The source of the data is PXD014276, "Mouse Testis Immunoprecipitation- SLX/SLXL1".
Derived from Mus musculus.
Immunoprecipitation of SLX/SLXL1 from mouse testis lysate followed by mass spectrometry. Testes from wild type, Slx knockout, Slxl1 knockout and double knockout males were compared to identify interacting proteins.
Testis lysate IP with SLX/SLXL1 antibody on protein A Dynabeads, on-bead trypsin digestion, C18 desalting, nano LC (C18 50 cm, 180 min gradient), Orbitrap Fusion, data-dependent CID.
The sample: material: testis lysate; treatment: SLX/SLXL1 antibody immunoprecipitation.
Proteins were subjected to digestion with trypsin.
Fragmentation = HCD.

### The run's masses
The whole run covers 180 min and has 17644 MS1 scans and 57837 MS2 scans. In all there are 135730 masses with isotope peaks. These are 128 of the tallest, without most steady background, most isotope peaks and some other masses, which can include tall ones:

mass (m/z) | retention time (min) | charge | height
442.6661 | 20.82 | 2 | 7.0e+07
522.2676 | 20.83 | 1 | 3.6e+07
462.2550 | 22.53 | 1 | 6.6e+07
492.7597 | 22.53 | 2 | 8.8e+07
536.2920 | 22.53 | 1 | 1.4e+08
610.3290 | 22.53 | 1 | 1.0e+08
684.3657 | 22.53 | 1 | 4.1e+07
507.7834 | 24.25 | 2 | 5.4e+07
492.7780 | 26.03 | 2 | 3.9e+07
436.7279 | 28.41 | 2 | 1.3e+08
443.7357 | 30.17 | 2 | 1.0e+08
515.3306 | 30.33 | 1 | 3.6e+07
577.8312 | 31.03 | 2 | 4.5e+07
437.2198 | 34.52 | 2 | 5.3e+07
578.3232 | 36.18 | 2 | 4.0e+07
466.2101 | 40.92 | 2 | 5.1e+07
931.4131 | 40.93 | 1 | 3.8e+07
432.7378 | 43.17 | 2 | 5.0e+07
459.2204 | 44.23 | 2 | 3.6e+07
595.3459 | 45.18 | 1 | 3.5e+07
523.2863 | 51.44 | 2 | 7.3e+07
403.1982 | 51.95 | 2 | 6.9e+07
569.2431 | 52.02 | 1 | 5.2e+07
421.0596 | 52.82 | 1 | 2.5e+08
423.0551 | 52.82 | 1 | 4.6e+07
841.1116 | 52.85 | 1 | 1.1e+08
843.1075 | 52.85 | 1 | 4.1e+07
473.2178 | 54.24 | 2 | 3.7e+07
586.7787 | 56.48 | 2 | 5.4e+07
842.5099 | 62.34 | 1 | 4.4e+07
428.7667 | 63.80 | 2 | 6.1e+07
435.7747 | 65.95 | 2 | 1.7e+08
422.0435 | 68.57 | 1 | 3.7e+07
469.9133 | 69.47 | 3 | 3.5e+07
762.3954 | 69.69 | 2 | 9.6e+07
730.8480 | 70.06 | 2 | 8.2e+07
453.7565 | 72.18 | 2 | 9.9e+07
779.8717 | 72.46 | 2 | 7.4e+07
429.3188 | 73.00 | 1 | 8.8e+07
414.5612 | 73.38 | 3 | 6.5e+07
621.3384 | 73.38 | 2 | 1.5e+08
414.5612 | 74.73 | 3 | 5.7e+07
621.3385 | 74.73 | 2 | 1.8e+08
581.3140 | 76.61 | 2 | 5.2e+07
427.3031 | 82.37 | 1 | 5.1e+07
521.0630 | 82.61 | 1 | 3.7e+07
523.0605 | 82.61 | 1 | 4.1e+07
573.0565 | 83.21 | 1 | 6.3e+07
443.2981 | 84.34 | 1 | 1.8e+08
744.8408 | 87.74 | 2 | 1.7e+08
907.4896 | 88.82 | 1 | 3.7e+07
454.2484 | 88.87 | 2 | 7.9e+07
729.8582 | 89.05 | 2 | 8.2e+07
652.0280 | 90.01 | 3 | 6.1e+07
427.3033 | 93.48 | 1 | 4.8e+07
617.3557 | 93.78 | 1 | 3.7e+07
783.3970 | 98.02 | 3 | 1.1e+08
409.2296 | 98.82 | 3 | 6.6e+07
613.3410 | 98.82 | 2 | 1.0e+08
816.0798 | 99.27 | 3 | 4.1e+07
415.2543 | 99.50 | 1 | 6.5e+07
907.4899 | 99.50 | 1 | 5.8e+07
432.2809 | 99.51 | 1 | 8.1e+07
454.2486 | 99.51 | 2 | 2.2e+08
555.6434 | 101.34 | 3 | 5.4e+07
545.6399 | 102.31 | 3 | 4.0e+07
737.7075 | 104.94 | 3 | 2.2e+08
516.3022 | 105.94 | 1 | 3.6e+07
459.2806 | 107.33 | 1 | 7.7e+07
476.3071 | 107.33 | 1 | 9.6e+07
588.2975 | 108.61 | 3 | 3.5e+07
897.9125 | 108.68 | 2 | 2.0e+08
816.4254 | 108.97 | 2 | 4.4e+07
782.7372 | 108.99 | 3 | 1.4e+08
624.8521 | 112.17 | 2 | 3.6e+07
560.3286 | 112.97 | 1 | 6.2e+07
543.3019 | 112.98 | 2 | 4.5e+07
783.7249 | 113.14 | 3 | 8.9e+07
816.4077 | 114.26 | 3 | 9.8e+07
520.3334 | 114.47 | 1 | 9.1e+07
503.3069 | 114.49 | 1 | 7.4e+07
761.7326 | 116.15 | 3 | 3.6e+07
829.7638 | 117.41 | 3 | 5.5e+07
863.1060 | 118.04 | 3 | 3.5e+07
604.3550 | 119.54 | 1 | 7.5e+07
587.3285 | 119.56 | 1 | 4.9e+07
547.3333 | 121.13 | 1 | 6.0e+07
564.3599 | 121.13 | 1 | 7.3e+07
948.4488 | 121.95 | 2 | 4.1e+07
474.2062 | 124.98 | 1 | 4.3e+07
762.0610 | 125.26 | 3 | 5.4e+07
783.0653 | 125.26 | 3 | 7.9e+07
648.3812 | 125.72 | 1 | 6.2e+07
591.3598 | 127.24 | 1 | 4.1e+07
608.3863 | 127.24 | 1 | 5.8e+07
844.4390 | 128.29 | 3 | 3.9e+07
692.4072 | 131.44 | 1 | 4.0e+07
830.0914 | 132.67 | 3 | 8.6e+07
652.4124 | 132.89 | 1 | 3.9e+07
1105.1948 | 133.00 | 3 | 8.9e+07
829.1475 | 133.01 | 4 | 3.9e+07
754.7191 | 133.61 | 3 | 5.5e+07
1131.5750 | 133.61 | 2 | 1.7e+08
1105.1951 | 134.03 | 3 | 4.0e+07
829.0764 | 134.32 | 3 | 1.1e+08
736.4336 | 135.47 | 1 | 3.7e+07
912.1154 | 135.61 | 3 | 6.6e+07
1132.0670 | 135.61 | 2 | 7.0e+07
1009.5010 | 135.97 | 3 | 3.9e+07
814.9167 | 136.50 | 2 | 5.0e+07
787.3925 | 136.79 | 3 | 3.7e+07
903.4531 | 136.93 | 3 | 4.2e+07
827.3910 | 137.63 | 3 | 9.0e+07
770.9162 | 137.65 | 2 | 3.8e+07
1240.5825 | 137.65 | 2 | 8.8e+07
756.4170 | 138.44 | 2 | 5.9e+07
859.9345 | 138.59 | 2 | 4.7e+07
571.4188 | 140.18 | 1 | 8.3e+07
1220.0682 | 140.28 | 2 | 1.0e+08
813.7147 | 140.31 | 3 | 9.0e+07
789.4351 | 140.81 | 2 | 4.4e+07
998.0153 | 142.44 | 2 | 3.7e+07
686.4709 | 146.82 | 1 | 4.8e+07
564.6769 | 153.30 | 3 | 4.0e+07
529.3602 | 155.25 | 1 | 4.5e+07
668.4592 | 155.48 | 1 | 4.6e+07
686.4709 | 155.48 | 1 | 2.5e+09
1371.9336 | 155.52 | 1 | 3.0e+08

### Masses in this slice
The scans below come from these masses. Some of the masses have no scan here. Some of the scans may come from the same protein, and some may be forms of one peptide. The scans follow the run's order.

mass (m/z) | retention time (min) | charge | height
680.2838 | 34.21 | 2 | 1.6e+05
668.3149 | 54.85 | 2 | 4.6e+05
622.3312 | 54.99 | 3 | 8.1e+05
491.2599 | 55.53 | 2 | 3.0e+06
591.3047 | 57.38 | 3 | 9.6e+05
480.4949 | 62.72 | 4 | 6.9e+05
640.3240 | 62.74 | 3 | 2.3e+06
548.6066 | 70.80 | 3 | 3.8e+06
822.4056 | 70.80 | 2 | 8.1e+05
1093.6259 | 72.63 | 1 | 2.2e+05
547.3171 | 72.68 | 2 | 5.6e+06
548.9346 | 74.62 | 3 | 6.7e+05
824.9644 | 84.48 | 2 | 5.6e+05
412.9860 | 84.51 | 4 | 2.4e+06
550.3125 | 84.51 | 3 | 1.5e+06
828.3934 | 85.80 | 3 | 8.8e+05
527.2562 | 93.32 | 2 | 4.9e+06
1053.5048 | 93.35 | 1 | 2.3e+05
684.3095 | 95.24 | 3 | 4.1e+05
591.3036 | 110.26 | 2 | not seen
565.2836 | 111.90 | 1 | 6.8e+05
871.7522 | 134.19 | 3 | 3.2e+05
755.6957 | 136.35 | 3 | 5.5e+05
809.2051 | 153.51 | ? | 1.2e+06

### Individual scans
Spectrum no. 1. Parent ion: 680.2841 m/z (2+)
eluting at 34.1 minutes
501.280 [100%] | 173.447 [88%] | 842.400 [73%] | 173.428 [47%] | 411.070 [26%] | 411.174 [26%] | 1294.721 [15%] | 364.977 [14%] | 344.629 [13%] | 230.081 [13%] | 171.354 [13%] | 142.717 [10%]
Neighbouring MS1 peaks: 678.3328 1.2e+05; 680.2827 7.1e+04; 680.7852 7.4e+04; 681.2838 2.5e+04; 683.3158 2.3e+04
Peak annotations: 230.08 b3; 501.28 y4; 842.40 y7
Peptide: GGDQC[Carbamidomethyl]PEDPQTR
How sure: probable
Competing matches: n/a
Protein: Gametocyte-specific factor 1-like (Gtsf1l, Q9CWD0)

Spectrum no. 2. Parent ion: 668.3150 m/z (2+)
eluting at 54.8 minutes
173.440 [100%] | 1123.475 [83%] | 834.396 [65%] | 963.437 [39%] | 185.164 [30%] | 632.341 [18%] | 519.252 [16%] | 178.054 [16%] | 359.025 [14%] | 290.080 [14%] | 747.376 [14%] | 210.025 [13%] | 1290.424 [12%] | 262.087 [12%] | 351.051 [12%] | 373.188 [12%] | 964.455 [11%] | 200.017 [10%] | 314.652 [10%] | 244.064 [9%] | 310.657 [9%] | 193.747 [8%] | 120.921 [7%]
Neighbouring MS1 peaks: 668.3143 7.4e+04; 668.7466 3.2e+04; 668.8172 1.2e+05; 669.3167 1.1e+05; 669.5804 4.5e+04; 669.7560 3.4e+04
Peak annotations: 185.16 a2; 262.09 C[Carbamidomethyl]E-28 internal; 290.08 C[Carbamidomethyl]E internal; 373.19 b3; 519.25 y4; 632.34 y5; 747.38 y6; 834.40 y7; 963.44 y8; 1123.48 y9
Peptide: LVC[Carbamidomethyl]ESDIQESR
How sure: confident
Competing matches: n/a
Protein: Gametocyte-specific factor 1-like (Gtsf1l, Q9CWD0)

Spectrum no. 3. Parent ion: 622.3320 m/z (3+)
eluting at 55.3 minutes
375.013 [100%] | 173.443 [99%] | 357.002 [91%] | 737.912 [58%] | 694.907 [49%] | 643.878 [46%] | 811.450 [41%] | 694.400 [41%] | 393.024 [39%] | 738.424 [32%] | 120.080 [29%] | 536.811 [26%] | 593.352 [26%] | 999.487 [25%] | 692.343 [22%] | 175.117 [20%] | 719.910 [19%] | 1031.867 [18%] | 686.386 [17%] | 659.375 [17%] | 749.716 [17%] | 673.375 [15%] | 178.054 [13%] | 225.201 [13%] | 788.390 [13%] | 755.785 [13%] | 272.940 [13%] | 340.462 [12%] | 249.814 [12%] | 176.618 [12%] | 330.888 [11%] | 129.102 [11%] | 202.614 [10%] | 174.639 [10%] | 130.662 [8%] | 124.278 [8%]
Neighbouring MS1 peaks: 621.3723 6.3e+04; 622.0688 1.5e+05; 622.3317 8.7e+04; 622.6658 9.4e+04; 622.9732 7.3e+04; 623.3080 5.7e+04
Peak annotations: 120.08 immonium F; 175.12 y1; 536.81 y9^2; 593.35 y10^2; 643.88 y11^2; 659.38 y5; 694.40 y12^2; 694.91 y12^2 isotope; 737.91 y13^2; 811.45 y14^2
Peptide: ENFSTTLTVGRPHHLR
How sure: confident
Competing matches: n/a
Protein: Centrosomal protein of 72 kDa (Cep72, Q9D3R3)

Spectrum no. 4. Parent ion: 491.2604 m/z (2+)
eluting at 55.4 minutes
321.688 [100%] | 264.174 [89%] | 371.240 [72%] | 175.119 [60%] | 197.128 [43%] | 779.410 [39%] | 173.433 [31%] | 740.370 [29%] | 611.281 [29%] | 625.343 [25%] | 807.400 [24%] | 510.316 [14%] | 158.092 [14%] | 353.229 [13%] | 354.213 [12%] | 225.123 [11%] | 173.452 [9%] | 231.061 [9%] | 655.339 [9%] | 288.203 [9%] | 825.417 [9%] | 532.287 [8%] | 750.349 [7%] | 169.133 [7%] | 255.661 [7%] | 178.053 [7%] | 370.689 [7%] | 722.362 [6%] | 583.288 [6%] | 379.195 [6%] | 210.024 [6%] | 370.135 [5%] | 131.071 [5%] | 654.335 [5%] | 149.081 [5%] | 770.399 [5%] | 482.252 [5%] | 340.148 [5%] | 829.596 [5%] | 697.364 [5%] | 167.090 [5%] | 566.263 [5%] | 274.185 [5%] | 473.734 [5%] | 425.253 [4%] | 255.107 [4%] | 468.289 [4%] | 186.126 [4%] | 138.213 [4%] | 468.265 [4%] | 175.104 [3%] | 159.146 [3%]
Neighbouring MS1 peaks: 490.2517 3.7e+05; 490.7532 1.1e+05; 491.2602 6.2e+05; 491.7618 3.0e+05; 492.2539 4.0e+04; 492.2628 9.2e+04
Peak annotations: 158.09 y1-17; 175.12 y1; 197.13 a2; 225.12 b2; 231.06 DD internal; 255.66 y4-17^2; 264.17 y4^2; 274.19 y2; 321.69 y5^2; 340.15 b3; 353.23 y3-18; 354.21 y3-17; 370.69 y6-17^2; 371.24 y3; 379.20 y6^2; 482.25 precursor-18^2; 510.32 y4-17; 611.28 b5; 625.34 y5-17; 740.37 y6-17; 807.40 b7
Peptide: [Gln->pyro-Glu]-QLDDRPVR
How sure: confident
Competing matches: n/a
Protein: Centrosomal protein of 72 kDa (Cep72, Q9D3R3)

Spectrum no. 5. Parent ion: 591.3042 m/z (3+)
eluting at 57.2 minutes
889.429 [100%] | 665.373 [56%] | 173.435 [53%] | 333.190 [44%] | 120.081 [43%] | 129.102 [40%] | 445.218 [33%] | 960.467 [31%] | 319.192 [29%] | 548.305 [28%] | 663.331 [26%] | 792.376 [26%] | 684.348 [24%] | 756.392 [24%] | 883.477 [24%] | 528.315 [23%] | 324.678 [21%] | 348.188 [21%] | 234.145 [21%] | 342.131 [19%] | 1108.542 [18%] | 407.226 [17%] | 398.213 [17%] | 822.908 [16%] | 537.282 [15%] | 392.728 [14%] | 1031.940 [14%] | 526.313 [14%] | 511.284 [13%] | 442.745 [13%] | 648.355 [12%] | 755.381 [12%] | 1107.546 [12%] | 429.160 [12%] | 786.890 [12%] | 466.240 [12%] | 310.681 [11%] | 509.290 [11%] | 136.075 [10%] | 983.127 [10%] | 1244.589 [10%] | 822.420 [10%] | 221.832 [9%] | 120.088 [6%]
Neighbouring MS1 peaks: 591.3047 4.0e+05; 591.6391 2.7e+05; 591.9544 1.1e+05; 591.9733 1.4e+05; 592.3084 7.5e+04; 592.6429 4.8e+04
Peak annotations: 120.08 immonium F; 129.10 y1-18; 234.15 y2; 324.68 b6-17^2; 333.19 b6^2; 342.13 PED internal; 348.19 y3; 398.21 b7-17^2; 429.16 PEDS internal; 445.22 y8^2; 466.24 SQLH internal; 511.28 b5-17; 528.32 b5; 548.31 y5; 648.36 b6-17; 663.33 y6; 665.37 b6; 786.89 y14^2; 792.38 y7; 883.48 b8; 889.43 y8; 960.47 y9; 1107.55 y10; 1244.59 y11
Peptide: KASQLHFAPEDSLNSK
How sure: confident
Competing matches: n/a
Protein: Centrosomal protein of 72 kDa (Cep72, Q9D3R3)

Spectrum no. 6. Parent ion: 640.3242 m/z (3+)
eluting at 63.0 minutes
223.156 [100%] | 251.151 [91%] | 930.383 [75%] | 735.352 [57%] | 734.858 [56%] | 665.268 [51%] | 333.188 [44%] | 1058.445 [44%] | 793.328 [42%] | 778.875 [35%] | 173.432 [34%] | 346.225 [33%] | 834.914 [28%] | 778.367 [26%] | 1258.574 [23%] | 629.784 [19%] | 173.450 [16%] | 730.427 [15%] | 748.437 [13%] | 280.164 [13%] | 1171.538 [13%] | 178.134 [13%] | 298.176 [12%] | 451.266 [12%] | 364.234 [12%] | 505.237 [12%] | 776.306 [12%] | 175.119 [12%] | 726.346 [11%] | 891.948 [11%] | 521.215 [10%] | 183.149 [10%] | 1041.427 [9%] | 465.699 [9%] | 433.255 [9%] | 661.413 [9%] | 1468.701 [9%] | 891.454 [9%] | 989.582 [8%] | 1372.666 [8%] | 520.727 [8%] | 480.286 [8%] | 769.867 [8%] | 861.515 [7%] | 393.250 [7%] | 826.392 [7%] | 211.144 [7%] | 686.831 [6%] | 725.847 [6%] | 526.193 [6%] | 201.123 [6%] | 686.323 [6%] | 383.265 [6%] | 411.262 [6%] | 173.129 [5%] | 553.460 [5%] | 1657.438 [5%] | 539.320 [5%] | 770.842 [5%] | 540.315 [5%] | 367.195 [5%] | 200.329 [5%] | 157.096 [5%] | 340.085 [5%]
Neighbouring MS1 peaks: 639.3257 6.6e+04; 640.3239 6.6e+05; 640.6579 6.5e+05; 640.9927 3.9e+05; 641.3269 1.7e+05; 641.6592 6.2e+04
Peak annotations: 173.13 LS-28 internal; 175.12 y1; 183.15 PL-28 internal; 201.12 LS internal; 211.14 PL internal; 223.16 a2; 251.15 b2; 280.16 LSP-18 internal; 298.18 LSP internal; 333.19 y3; 346.23 b3-18; 364.23 b3; 411.26 LLSP internal; 433.26 b4-18; 451.27 b4; 465.70 y8^2; 505.24 y5; 520.73 y9-18^2; 521.22 y9-17^2; 539.32 PLSIQ internal; 629.78 y11^2; 661.41 b6; 665.27 y6; 686.32 y12^2; 725.85 y13-18^2; 726.35 y13-17^2; 730.43 b7-18; 734.86 y13^2; 748.44 b7; 776.31 y7-17; 778.37 y14^2; 778.88 y14^2 isotope; 793.33 y7; 826.39 y15-17^2; 834.91 y15^2; 861.52 b8; 891.45 y16^2; 891.95 y16^2 isotope; 930.38 y8; 989.58 b9; 1041.43 y9-17; 1058.45 y9; 1171.54 y10; 1258.57 y11; 1468.70 y13
Peptide: HLLSPLSIQHQC[Carbamidomethyl]GDSAR
How sure: confident
Competing matches: n/a
Protein: Centrosomal protein of 72 kDa (Cep72, Q9D3R3)

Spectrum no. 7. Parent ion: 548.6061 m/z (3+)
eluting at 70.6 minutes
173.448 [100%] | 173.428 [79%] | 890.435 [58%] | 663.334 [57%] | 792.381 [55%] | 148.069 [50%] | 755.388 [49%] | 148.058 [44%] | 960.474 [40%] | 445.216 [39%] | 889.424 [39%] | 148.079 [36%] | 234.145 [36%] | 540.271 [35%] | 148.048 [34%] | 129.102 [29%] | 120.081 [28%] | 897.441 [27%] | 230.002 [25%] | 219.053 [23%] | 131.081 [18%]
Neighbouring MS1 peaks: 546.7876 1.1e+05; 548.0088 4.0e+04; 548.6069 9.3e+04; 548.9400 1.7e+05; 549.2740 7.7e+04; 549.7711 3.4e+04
Relative to scan 5, the neutral mass is about 128.09 Da lighter. Recurring here: that scan's y2, y6, y7, y8, y8^2 and y9. Moved by the same mass: that scan's b8 to 755.39 (b7 here).
Peak annotations: 120.08 immonium F; 129.10 y1-18; 131.08 a2; 234.15 y2; 445.22 y8^2; 663.33 y6; 755.39 b7; 792.38 y7; 889.42 y8; 960.47 y9
Peptide: ASQLHFAPEDSLNSK
How sure: probable
Competing matches: n/a
Protein: Centrosomal protein of 72 kDa (Cep72, Q9D3R3)

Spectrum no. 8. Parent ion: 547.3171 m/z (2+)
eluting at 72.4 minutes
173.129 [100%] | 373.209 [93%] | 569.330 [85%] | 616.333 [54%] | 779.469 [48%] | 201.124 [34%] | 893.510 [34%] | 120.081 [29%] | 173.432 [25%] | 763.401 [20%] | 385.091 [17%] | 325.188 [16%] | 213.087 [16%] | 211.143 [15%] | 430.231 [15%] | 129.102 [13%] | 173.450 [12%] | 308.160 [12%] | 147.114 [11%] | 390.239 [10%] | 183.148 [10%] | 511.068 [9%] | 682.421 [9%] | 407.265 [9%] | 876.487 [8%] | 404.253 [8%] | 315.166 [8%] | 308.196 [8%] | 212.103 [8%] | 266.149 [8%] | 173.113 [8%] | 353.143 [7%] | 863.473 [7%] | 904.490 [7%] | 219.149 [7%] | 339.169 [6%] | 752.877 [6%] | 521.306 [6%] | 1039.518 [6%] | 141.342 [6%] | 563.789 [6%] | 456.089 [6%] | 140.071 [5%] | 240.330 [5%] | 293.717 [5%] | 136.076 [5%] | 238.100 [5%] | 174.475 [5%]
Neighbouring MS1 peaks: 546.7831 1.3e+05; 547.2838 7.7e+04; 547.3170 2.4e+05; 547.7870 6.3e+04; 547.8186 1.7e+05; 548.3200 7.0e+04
Peak annotations: 129.10 y1-18; 147.11 y1; 173.13 a2; 183.15 PL-28 internal; 201.12 b2; 211.14 PL internal; 212.10 NP internal; 308.20 PLP internal; 315.17 b3; 325.19 NPL internal; 373.21 y3; 390.24 y7^2; 407.27 PLPV internal; 569.33 y5; 682.42 y6; 779.47 y7; 876.49 y8-17; 893.51 y8
Peptide: TVNPLPVPEK
How sure: confident
Competing matches: n/a
Protein: Centrosomal protein of 72 kDa (Cep72, Q9D3R3)

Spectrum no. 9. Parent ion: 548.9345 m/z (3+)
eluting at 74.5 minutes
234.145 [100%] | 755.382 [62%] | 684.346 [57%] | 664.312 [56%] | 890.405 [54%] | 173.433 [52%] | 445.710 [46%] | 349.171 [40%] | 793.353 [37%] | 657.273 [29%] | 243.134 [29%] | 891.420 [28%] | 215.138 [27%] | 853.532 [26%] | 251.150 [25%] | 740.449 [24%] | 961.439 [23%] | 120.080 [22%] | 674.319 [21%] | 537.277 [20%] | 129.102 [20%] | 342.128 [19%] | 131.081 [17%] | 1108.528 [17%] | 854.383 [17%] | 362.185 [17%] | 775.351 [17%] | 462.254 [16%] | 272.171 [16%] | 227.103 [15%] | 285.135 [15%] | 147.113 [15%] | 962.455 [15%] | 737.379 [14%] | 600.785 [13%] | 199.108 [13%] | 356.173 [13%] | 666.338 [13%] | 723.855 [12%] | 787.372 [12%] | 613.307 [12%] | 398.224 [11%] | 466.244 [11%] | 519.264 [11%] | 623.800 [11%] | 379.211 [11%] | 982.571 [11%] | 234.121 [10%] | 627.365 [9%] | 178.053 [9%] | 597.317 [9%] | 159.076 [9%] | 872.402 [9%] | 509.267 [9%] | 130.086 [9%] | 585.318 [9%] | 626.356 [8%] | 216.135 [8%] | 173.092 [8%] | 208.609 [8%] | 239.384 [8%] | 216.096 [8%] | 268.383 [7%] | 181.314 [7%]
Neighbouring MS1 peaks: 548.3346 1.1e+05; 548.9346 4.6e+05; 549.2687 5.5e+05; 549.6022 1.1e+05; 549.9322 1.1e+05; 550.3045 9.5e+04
Against scan 7, this peptide measures about 0.99 Da heavier. The peaks in common include that scan's b7 and y2. Shifted by that mass, divided by the ion's charge: scan 7's y6 to 664.31, y7 to 793.35, y8 to 890.41, y8^2 to 445.71, y9 to 961.44.
Peak annotations: 120.08 immonium F; 129.10 y1-18; 130.09 y1-17; 131.08 a2; 147.11 y1; 159.08 b2; 199.11 PE-28 internal; 216.10 SQ internal; 216.14 y2-18; 227.10 PE internal; 234.15 y2; 251.15 LH internal; 285.14 HF internal; 342.13 PED internal; 349.17 y3; 356.17 HFA internal; 379.21 QLH internal; 445.71 y8^2; 462.25 y4; 519.26 b5-18; 537.28 b5; 657.27 PEDSLN[Deamidated] internal; 664.31 y6; 666.34 b6-18; 684.35 b6; 737.38 b7-18; 755.38 b7; 775.35 y7-18; 787.37 y14^2; 793.35 y7; 872.40 y8-18; 890.41 y8; 961.44 y9; 1108.53 y10
Peptide: ASQLHFAPEDSLN[Deamidated]SK
How sure: confident
Competing matches: n/a
Protein: Centrosomal protein of 72 kDa (Cep72, Q9D3R3)

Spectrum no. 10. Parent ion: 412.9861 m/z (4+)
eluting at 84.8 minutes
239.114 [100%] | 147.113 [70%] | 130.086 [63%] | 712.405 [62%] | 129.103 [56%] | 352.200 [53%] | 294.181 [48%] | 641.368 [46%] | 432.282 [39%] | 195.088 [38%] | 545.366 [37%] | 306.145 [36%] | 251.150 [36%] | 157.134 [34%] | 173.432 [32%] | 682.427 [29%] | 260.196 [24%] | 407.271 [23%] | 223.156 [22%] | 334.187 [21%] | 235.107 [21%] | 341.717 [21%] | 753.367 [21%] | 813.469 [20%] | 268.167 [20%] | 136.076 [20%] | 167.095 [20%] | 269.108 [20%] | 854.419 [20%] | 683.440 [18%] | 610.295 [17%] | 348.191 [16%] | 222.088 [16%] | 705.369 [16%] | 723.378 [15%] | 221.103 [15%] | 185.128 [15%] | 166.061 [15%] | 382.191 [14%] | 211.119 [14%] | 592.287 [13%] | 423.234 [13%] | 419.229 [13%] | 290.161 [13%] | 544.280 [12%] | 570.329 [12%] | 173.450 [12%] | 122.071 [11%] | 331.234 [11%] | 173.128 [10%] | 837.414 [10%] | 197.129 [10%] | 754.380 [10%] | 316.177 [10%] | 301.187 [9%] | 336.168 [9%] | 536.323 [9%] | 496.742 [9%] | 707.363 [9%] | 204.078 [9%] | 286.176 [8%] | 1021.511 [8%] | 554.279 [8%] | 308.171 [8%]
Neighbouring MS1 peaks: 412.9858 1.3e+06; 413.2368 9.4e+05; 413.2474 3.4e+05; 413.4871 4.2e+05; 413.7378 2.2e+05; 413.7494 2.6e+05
Peak annotations: 129.10 y1-18; 130.09 y1-17; 147.11 y1; 197.13 b2-18; 260.20 y2; 268.17 LTA-18 internal; 286.18 LTA internal; 308.17 HLG internal; 331.23 y3; 334.19 b3-18; 341.72 y6^2; 352.20 b3; 382.19 LMH internal; 423.23 HLTA internal; 432.28 y4; 545.37 y5; 682.43 y6; 705.37 b7-18; 723.38 b7; 813.47 y7
Peptide: ITHLGNSLMHLTALK
How sure: confident
Competing matches: n/a
Protein: Centrosomal protein of 72 kDa (Cep72, Q9D3R3)

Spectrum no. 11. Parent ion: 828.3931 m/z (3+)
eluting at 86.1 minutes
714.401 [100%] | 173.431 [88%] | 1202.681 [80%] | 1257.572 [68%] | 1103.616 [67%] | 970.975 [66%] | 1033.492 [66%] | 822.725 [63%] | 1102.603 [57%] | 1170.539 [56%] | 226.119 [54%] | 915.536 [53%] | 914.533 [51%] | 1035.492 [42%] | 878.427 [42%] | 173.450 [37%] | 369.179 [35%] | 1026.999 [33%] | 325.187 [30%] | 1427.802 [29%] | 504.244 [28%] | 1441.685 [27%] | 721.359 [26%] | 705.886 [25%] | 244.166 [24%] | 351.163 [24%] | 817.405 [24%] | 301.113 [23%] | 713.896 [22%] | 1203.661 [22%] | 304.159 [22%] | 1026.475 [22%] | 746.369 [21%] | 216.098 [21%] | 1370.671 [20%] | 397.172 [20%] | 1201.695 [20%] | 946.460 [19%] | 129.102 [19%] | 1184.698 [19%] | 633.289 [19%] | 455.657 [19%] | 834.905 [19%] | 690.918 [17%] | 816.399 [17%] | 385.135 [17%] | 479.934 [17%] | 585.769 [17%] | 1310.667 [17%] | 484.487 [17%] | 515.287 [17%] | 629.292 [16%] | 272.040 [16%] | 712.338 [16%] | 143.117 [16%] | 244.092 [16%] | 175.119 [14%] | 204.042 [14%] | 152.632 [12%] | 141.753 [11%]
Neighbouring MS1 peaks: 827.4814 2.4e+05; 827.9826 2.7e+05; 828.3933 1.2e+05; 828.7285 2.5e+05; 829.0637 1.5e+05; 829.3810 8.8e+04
Peak annotations: 175.12 y1; 216.10 a2; 244.09 b2; 301.11 b3; 304.16 y2; 397.17 b4-17; 504.24 y4; 585.77 y10^2; 629.29 y11^2; 633.29 y5; 712.34 y13-18^2; 721.36 y13^2; 746.37 y6; 817.41 y7; 822.73 precursor-17^3; 834.91 y15^2; 878.43 y16^2; 946.46 y8; 970.98 y18^2; 1026.48 y19-18^2; 1033.49 y9; 1035.49 y19^2; 1170.54 y10; 1257.57 y11; 1370.67 y12; 1441.69 y13
Peptide: QDGLEGQSQVALSHSEALEAEER
How sure: confident
Competing matches: n/a
Protein: Centrosomal protein of 72 kDa (Cep72, Q9D3R3)

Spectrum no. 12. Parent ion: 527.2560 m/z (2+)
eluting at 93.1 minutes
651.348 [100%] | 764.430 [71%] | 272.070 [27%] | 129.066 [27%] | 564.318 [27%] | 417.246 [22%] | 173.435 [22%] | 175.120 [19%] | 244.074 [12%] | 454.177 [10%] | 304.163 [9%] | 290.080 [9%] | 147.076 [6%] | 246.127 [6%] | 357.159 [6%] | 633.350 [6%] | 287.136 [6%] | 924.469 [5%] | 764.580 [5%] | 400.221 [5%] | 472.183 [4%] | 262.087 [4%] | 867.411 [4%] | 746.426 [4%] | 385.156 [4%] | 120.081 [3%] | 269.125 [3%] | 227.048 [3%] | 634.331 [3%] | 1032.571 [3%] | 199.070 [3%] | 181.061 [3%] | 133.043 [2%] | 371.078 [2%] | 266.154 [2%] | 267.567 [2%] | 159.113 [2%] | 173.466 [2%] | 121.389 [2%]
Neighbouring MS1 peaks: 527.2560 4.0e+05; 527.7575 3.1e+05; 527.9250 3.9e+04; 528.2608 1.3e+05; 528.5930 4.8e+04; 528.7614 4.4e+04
Peak annotations: 120.08 immonium F; 133.04 immonium C(cam); 175.12 y1; 262.09 a2; 272.07 b2-18; 287.14 y2-17; 290.08 b2; 304.16 y2; 385.16 b3-18; 400.22 y3-17; 417.25 y3; 472.18 b4-18; 564.32 y4; 651.35 y5; 746.43 y6-18; 764.43 y6; 924.47 y7
Peptide: EC[Carbamidomethyl]LSFLER
How sure: confident
Competing matches: n/a
Protein: Centrosomal protein of 72 kDa (Cep72, Q9D3R3)

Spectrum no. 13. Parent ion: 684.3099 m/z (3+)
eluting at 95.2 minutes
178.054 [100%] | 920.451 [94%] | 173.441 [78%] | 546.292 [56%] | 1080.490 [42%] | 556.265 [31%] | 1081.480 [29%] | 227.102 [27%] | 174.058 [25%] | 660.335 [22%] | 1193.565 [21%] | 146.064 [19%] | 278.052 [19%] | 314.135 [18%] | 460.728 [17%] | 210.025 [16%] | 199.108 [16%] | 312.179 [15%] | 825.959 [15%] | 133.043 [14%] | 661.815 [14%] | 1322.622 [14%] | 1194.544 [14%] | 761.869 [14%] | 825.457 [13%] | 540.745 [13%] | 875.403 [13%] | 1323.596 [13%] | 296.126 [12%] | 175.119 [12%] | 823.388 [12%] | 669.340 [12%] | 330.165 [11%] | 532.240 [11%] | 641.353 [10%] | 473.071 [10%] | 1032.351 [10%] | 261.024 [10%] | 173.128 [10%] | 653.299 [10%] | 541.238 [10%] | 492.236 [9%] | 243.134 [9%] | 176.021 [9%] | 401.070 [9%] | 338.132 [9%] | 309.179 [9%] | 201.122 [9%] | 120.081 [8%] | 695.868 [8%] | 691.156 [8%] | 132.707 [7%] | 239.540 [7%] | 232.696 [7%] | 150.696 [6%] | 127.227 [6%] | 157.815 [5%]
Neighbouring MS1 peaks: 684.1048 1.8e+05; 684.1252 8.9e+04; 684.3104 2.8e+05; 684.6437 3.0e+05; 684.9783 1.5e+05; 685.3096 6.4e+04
Peak annotations: 133.04 immonium C(cam); 146.06 a1; 174.06 b1; 175.12 y1; 296.13 PES-18 internal; 312.18 y2; 314.14 PES internal; 330.17 ESI internal; 460.73 y7^2; 532.24 y8-17^2; 540.75 y8^2; 546.29 y4; 556.27 PESIE internal; 653.30 y10-17^2; 660.34 y5; 661.82 y10^2; 761.87 y12^2; 823.39 y6; 920.45 y7; 1080.49 y8; 1193.57 y9; 1322.62 y10
Peptide: [Acetyl]-MEPESIEIC[Carbamidomethyl]PYNPHHR
How sure: confident
Competing matches: n/a
Protein: Gametocyte-specific factor 1-like (Gtsf1l, Q9CWD0)

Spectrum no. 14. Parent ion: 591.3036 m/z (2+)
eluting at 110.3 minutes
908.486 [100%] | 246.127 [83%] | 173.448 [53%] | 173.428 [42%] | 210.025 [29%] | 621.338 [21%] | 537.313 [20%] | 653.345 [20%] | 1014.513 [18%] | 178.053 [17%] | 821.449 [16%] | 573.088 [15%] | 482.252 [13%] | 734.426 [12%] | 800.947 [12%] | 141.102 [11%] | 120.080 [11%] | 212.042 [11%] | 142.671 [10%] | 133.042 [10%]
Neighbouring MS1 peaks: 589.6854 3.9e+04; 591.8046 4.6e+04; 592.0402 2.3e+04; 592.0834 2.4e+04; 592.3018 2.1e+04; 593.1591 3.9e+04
Peak annotations: 120.08 immonium F; 133.04 a1; 246.13 a2; 621.34 y5; 734.43 y6; 821.45 y7; 908.49 y8
Peptide: C[Carbamidomethyl]ISSLAEVFR
How sure: probable
Competing matches: n/a
Protein: Centrosomal protein of 72 kDa (Cep72, Q9D3R3)

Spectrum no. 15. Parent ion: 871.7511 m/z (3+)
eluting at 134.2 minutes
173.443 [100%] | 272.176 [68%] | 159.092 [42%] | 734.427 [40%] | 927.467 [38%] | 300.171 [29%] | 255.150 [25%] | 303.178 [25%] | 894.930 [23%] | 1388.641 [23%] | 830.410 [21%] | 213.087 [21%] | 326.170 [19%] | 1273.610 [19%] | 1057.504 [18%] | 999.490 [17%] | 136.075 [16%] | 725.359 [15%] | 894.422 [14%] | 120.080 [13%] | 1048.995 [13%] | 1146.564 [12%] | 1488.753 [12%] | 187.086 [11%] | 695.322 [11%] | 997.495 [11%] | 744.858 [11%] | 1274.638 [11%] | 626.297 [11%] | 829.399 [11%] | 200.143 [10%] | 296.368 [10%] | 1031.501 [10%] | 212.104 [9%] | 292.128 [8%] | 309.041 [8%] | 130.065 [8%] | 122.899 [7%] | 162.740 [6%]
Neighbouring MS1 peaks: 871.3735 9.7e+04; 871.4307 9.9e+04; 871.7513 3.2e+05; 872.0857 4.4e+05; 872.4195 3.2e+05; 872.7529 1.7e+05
Peak annotations: 120.08 immonium F; 159.09 immonium W; 272.18 a2; 300.17 b2; 326.17 PDI internal; 695.32 b6-18; 725.36 PDIWNV internal; 734.43 y6; 894.42 y15^2; 894.93 y15^2 isotope; 1031.50 y8; 1273.61 y11; 1388.64 y12
Peptide: WLSNPDIWNVDGANC[Carbamidomethyl]HPMFVLK
How sure: probable
Competing matches: n/a
Protein: Gametocyte-specific factor 1-like (Gtsf1l, Q9CWD0)

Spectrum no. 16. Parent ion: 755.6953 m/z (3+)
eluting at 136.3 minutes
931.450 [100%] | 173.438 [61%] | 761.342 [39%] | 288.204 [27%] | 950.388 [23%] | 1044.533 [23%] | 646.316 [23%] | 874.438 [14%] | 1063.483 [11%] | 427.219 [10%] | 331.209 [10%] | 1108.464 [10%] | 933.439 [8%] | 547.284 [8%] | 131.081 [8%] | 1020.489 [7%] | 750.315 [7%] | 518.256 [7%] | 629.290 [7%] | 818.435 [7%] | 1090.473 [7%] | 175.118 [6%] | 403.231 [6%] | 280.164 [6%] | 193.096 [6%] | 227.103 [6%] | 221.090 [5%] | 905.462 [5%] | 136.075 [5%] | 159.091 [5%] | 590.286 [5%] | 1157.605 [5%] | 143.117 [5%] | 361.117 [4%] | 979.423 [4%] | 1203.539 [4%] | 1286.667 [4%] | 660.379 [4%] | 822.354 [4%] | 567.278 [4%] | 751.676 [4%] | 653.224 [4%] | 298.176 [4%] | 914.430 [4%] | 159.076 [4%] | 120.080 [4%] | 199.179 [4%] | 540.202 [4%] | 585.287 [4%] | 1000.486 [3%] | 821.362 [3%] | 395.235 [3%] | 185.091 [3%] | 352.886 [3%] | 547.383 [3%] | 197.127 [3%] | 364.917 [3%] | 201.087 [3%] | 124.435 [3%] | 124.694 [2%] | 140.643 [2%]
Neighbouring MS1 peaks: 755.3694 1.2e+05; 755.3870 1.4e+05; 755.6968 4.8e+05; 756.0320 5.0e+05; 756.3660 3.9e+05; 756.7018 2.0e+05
Peak annotations: 131.08 a2; 136.08 immonium Y; 159.08 b2; 175.12 y1; 185.09 PS internal; 201.09 AE internal; 280.16 PSL-18 internal; 288.20 y2; 298.18 PSL internal; 361.12 C[Carbamidomethyl]AE internal; 403.23 y3; 427.22 PSLE internal; 518.26 y4; 567.28 b6-18; 585.29 b6; 590.29 PSLEY internal; 629.29 y5-17; 646.32 y5; 750.32 PSLEYC[Carbamidomethyl] internal; 761.34 y6; 874.44 y7; 914.43 y8-17; 931.45 y8; 979.42 b9; 1044.53 y9; 1108.46 b10; 1157.61 y10; 1203.54 b11-18; 1286.67 y11
Peptide: SAPSLEYC[Carbamidomethyl]AELLGLDQDDLR
How sure: confident
Competing matches: n/a
Protein: Unconventional myosin-VI (Myo6, Q64331)

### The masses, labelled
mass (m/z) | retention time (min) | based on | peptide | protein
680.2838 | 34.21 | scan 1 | GGDQC[Carbamidomethyl]PEDPQTR | Gtsf1l
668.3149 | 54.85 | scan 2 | LVC[Carbamidomethyl]ESDIQESR | Gtsf1l
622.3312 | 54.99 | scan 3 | ENFSTTLTVGRPHHLR | Cep72
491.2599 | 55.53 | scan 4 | [Gln->pyro-Glu]-QLDDRPVR | Cep72
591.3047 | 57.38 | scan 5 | KASQLHFAPEDSLNSK | Cep72
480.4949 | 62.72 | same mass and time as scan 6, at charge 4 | HLLSPLSIQHQC[Carbamidomethyl]GDSAR | Cep72
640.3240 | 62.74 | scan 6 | HLLSPLSIQHQC[Carbamidomethyl]GDSAR | Cep72
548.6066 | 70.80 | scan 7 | ASQLHFAPEDSLNSK | Cep72
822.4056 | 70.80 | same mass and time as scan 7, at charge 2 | ASQLHFAPEDSLNSK | Cep72
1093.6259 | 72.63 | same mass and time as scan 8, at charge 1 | TVNPLPVPEK | Cep72
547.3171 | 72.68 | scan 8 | TVNPLPVPEK | Cep72
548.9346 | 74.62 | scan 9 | ASQLHFAPEDSLN[Deamidated]SK | Cep72
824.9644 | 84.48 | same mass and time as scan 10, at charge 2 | ITHLGNSLMHLTALK | Cep72
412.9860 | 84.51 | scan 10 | ITHLGNSLMHLTALK | Cep72
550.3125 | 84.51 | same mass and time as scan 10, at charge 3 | ITHLGNSLMHLTALK | Cep72
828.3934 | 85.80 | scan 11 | QDGLEGQSQVALSHSEALEAEER | Cep72
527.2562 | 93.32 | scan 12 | EC[Carbamidomethyl]LSFLER | Cep72
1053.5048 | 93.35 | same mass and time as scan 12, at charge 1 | EC[Carbamidomethyl]LSFLER | Cep72
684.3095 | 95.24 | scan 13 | [Acetyl]-MEPESIEIC[Carbamidomethyl]PYNPHHR | Gtsf1l
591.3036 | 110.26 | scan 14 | C[Carbamidomethyl]ISSLAEVFR | Cep72
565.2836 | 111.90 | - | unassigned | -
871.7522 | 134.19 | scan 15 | WLSNPDIWNVDGANC[Carbamidomethyl]HPMFVLK | Gtsf1l
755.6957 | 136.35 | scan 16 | SAPSLEYC[Carbamidomethyl]AELLGLDQDDLR | Myo6
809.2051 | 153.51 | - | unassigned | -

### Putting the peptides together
- Scans 1, 2, 13 and 15: 4 peptides of Gametocyte-specific factor 1-like (Gtsf1l, Q9CWD0). These scans cover residues 1-16, 95-116 and 123-145 of its 151 residues.
- Scans 3, 4, 5, 6, 7, 8, 9, 10, 11, 12 and 14: 10 peptides of Centrosomal protein of 72 kDa (Cep72, Q9D3R3). These scans cover residues 42-56, 86-95, 132-139, 144-175, 233-249, 320-329, 347-354 and 368-390 of its 646 residues.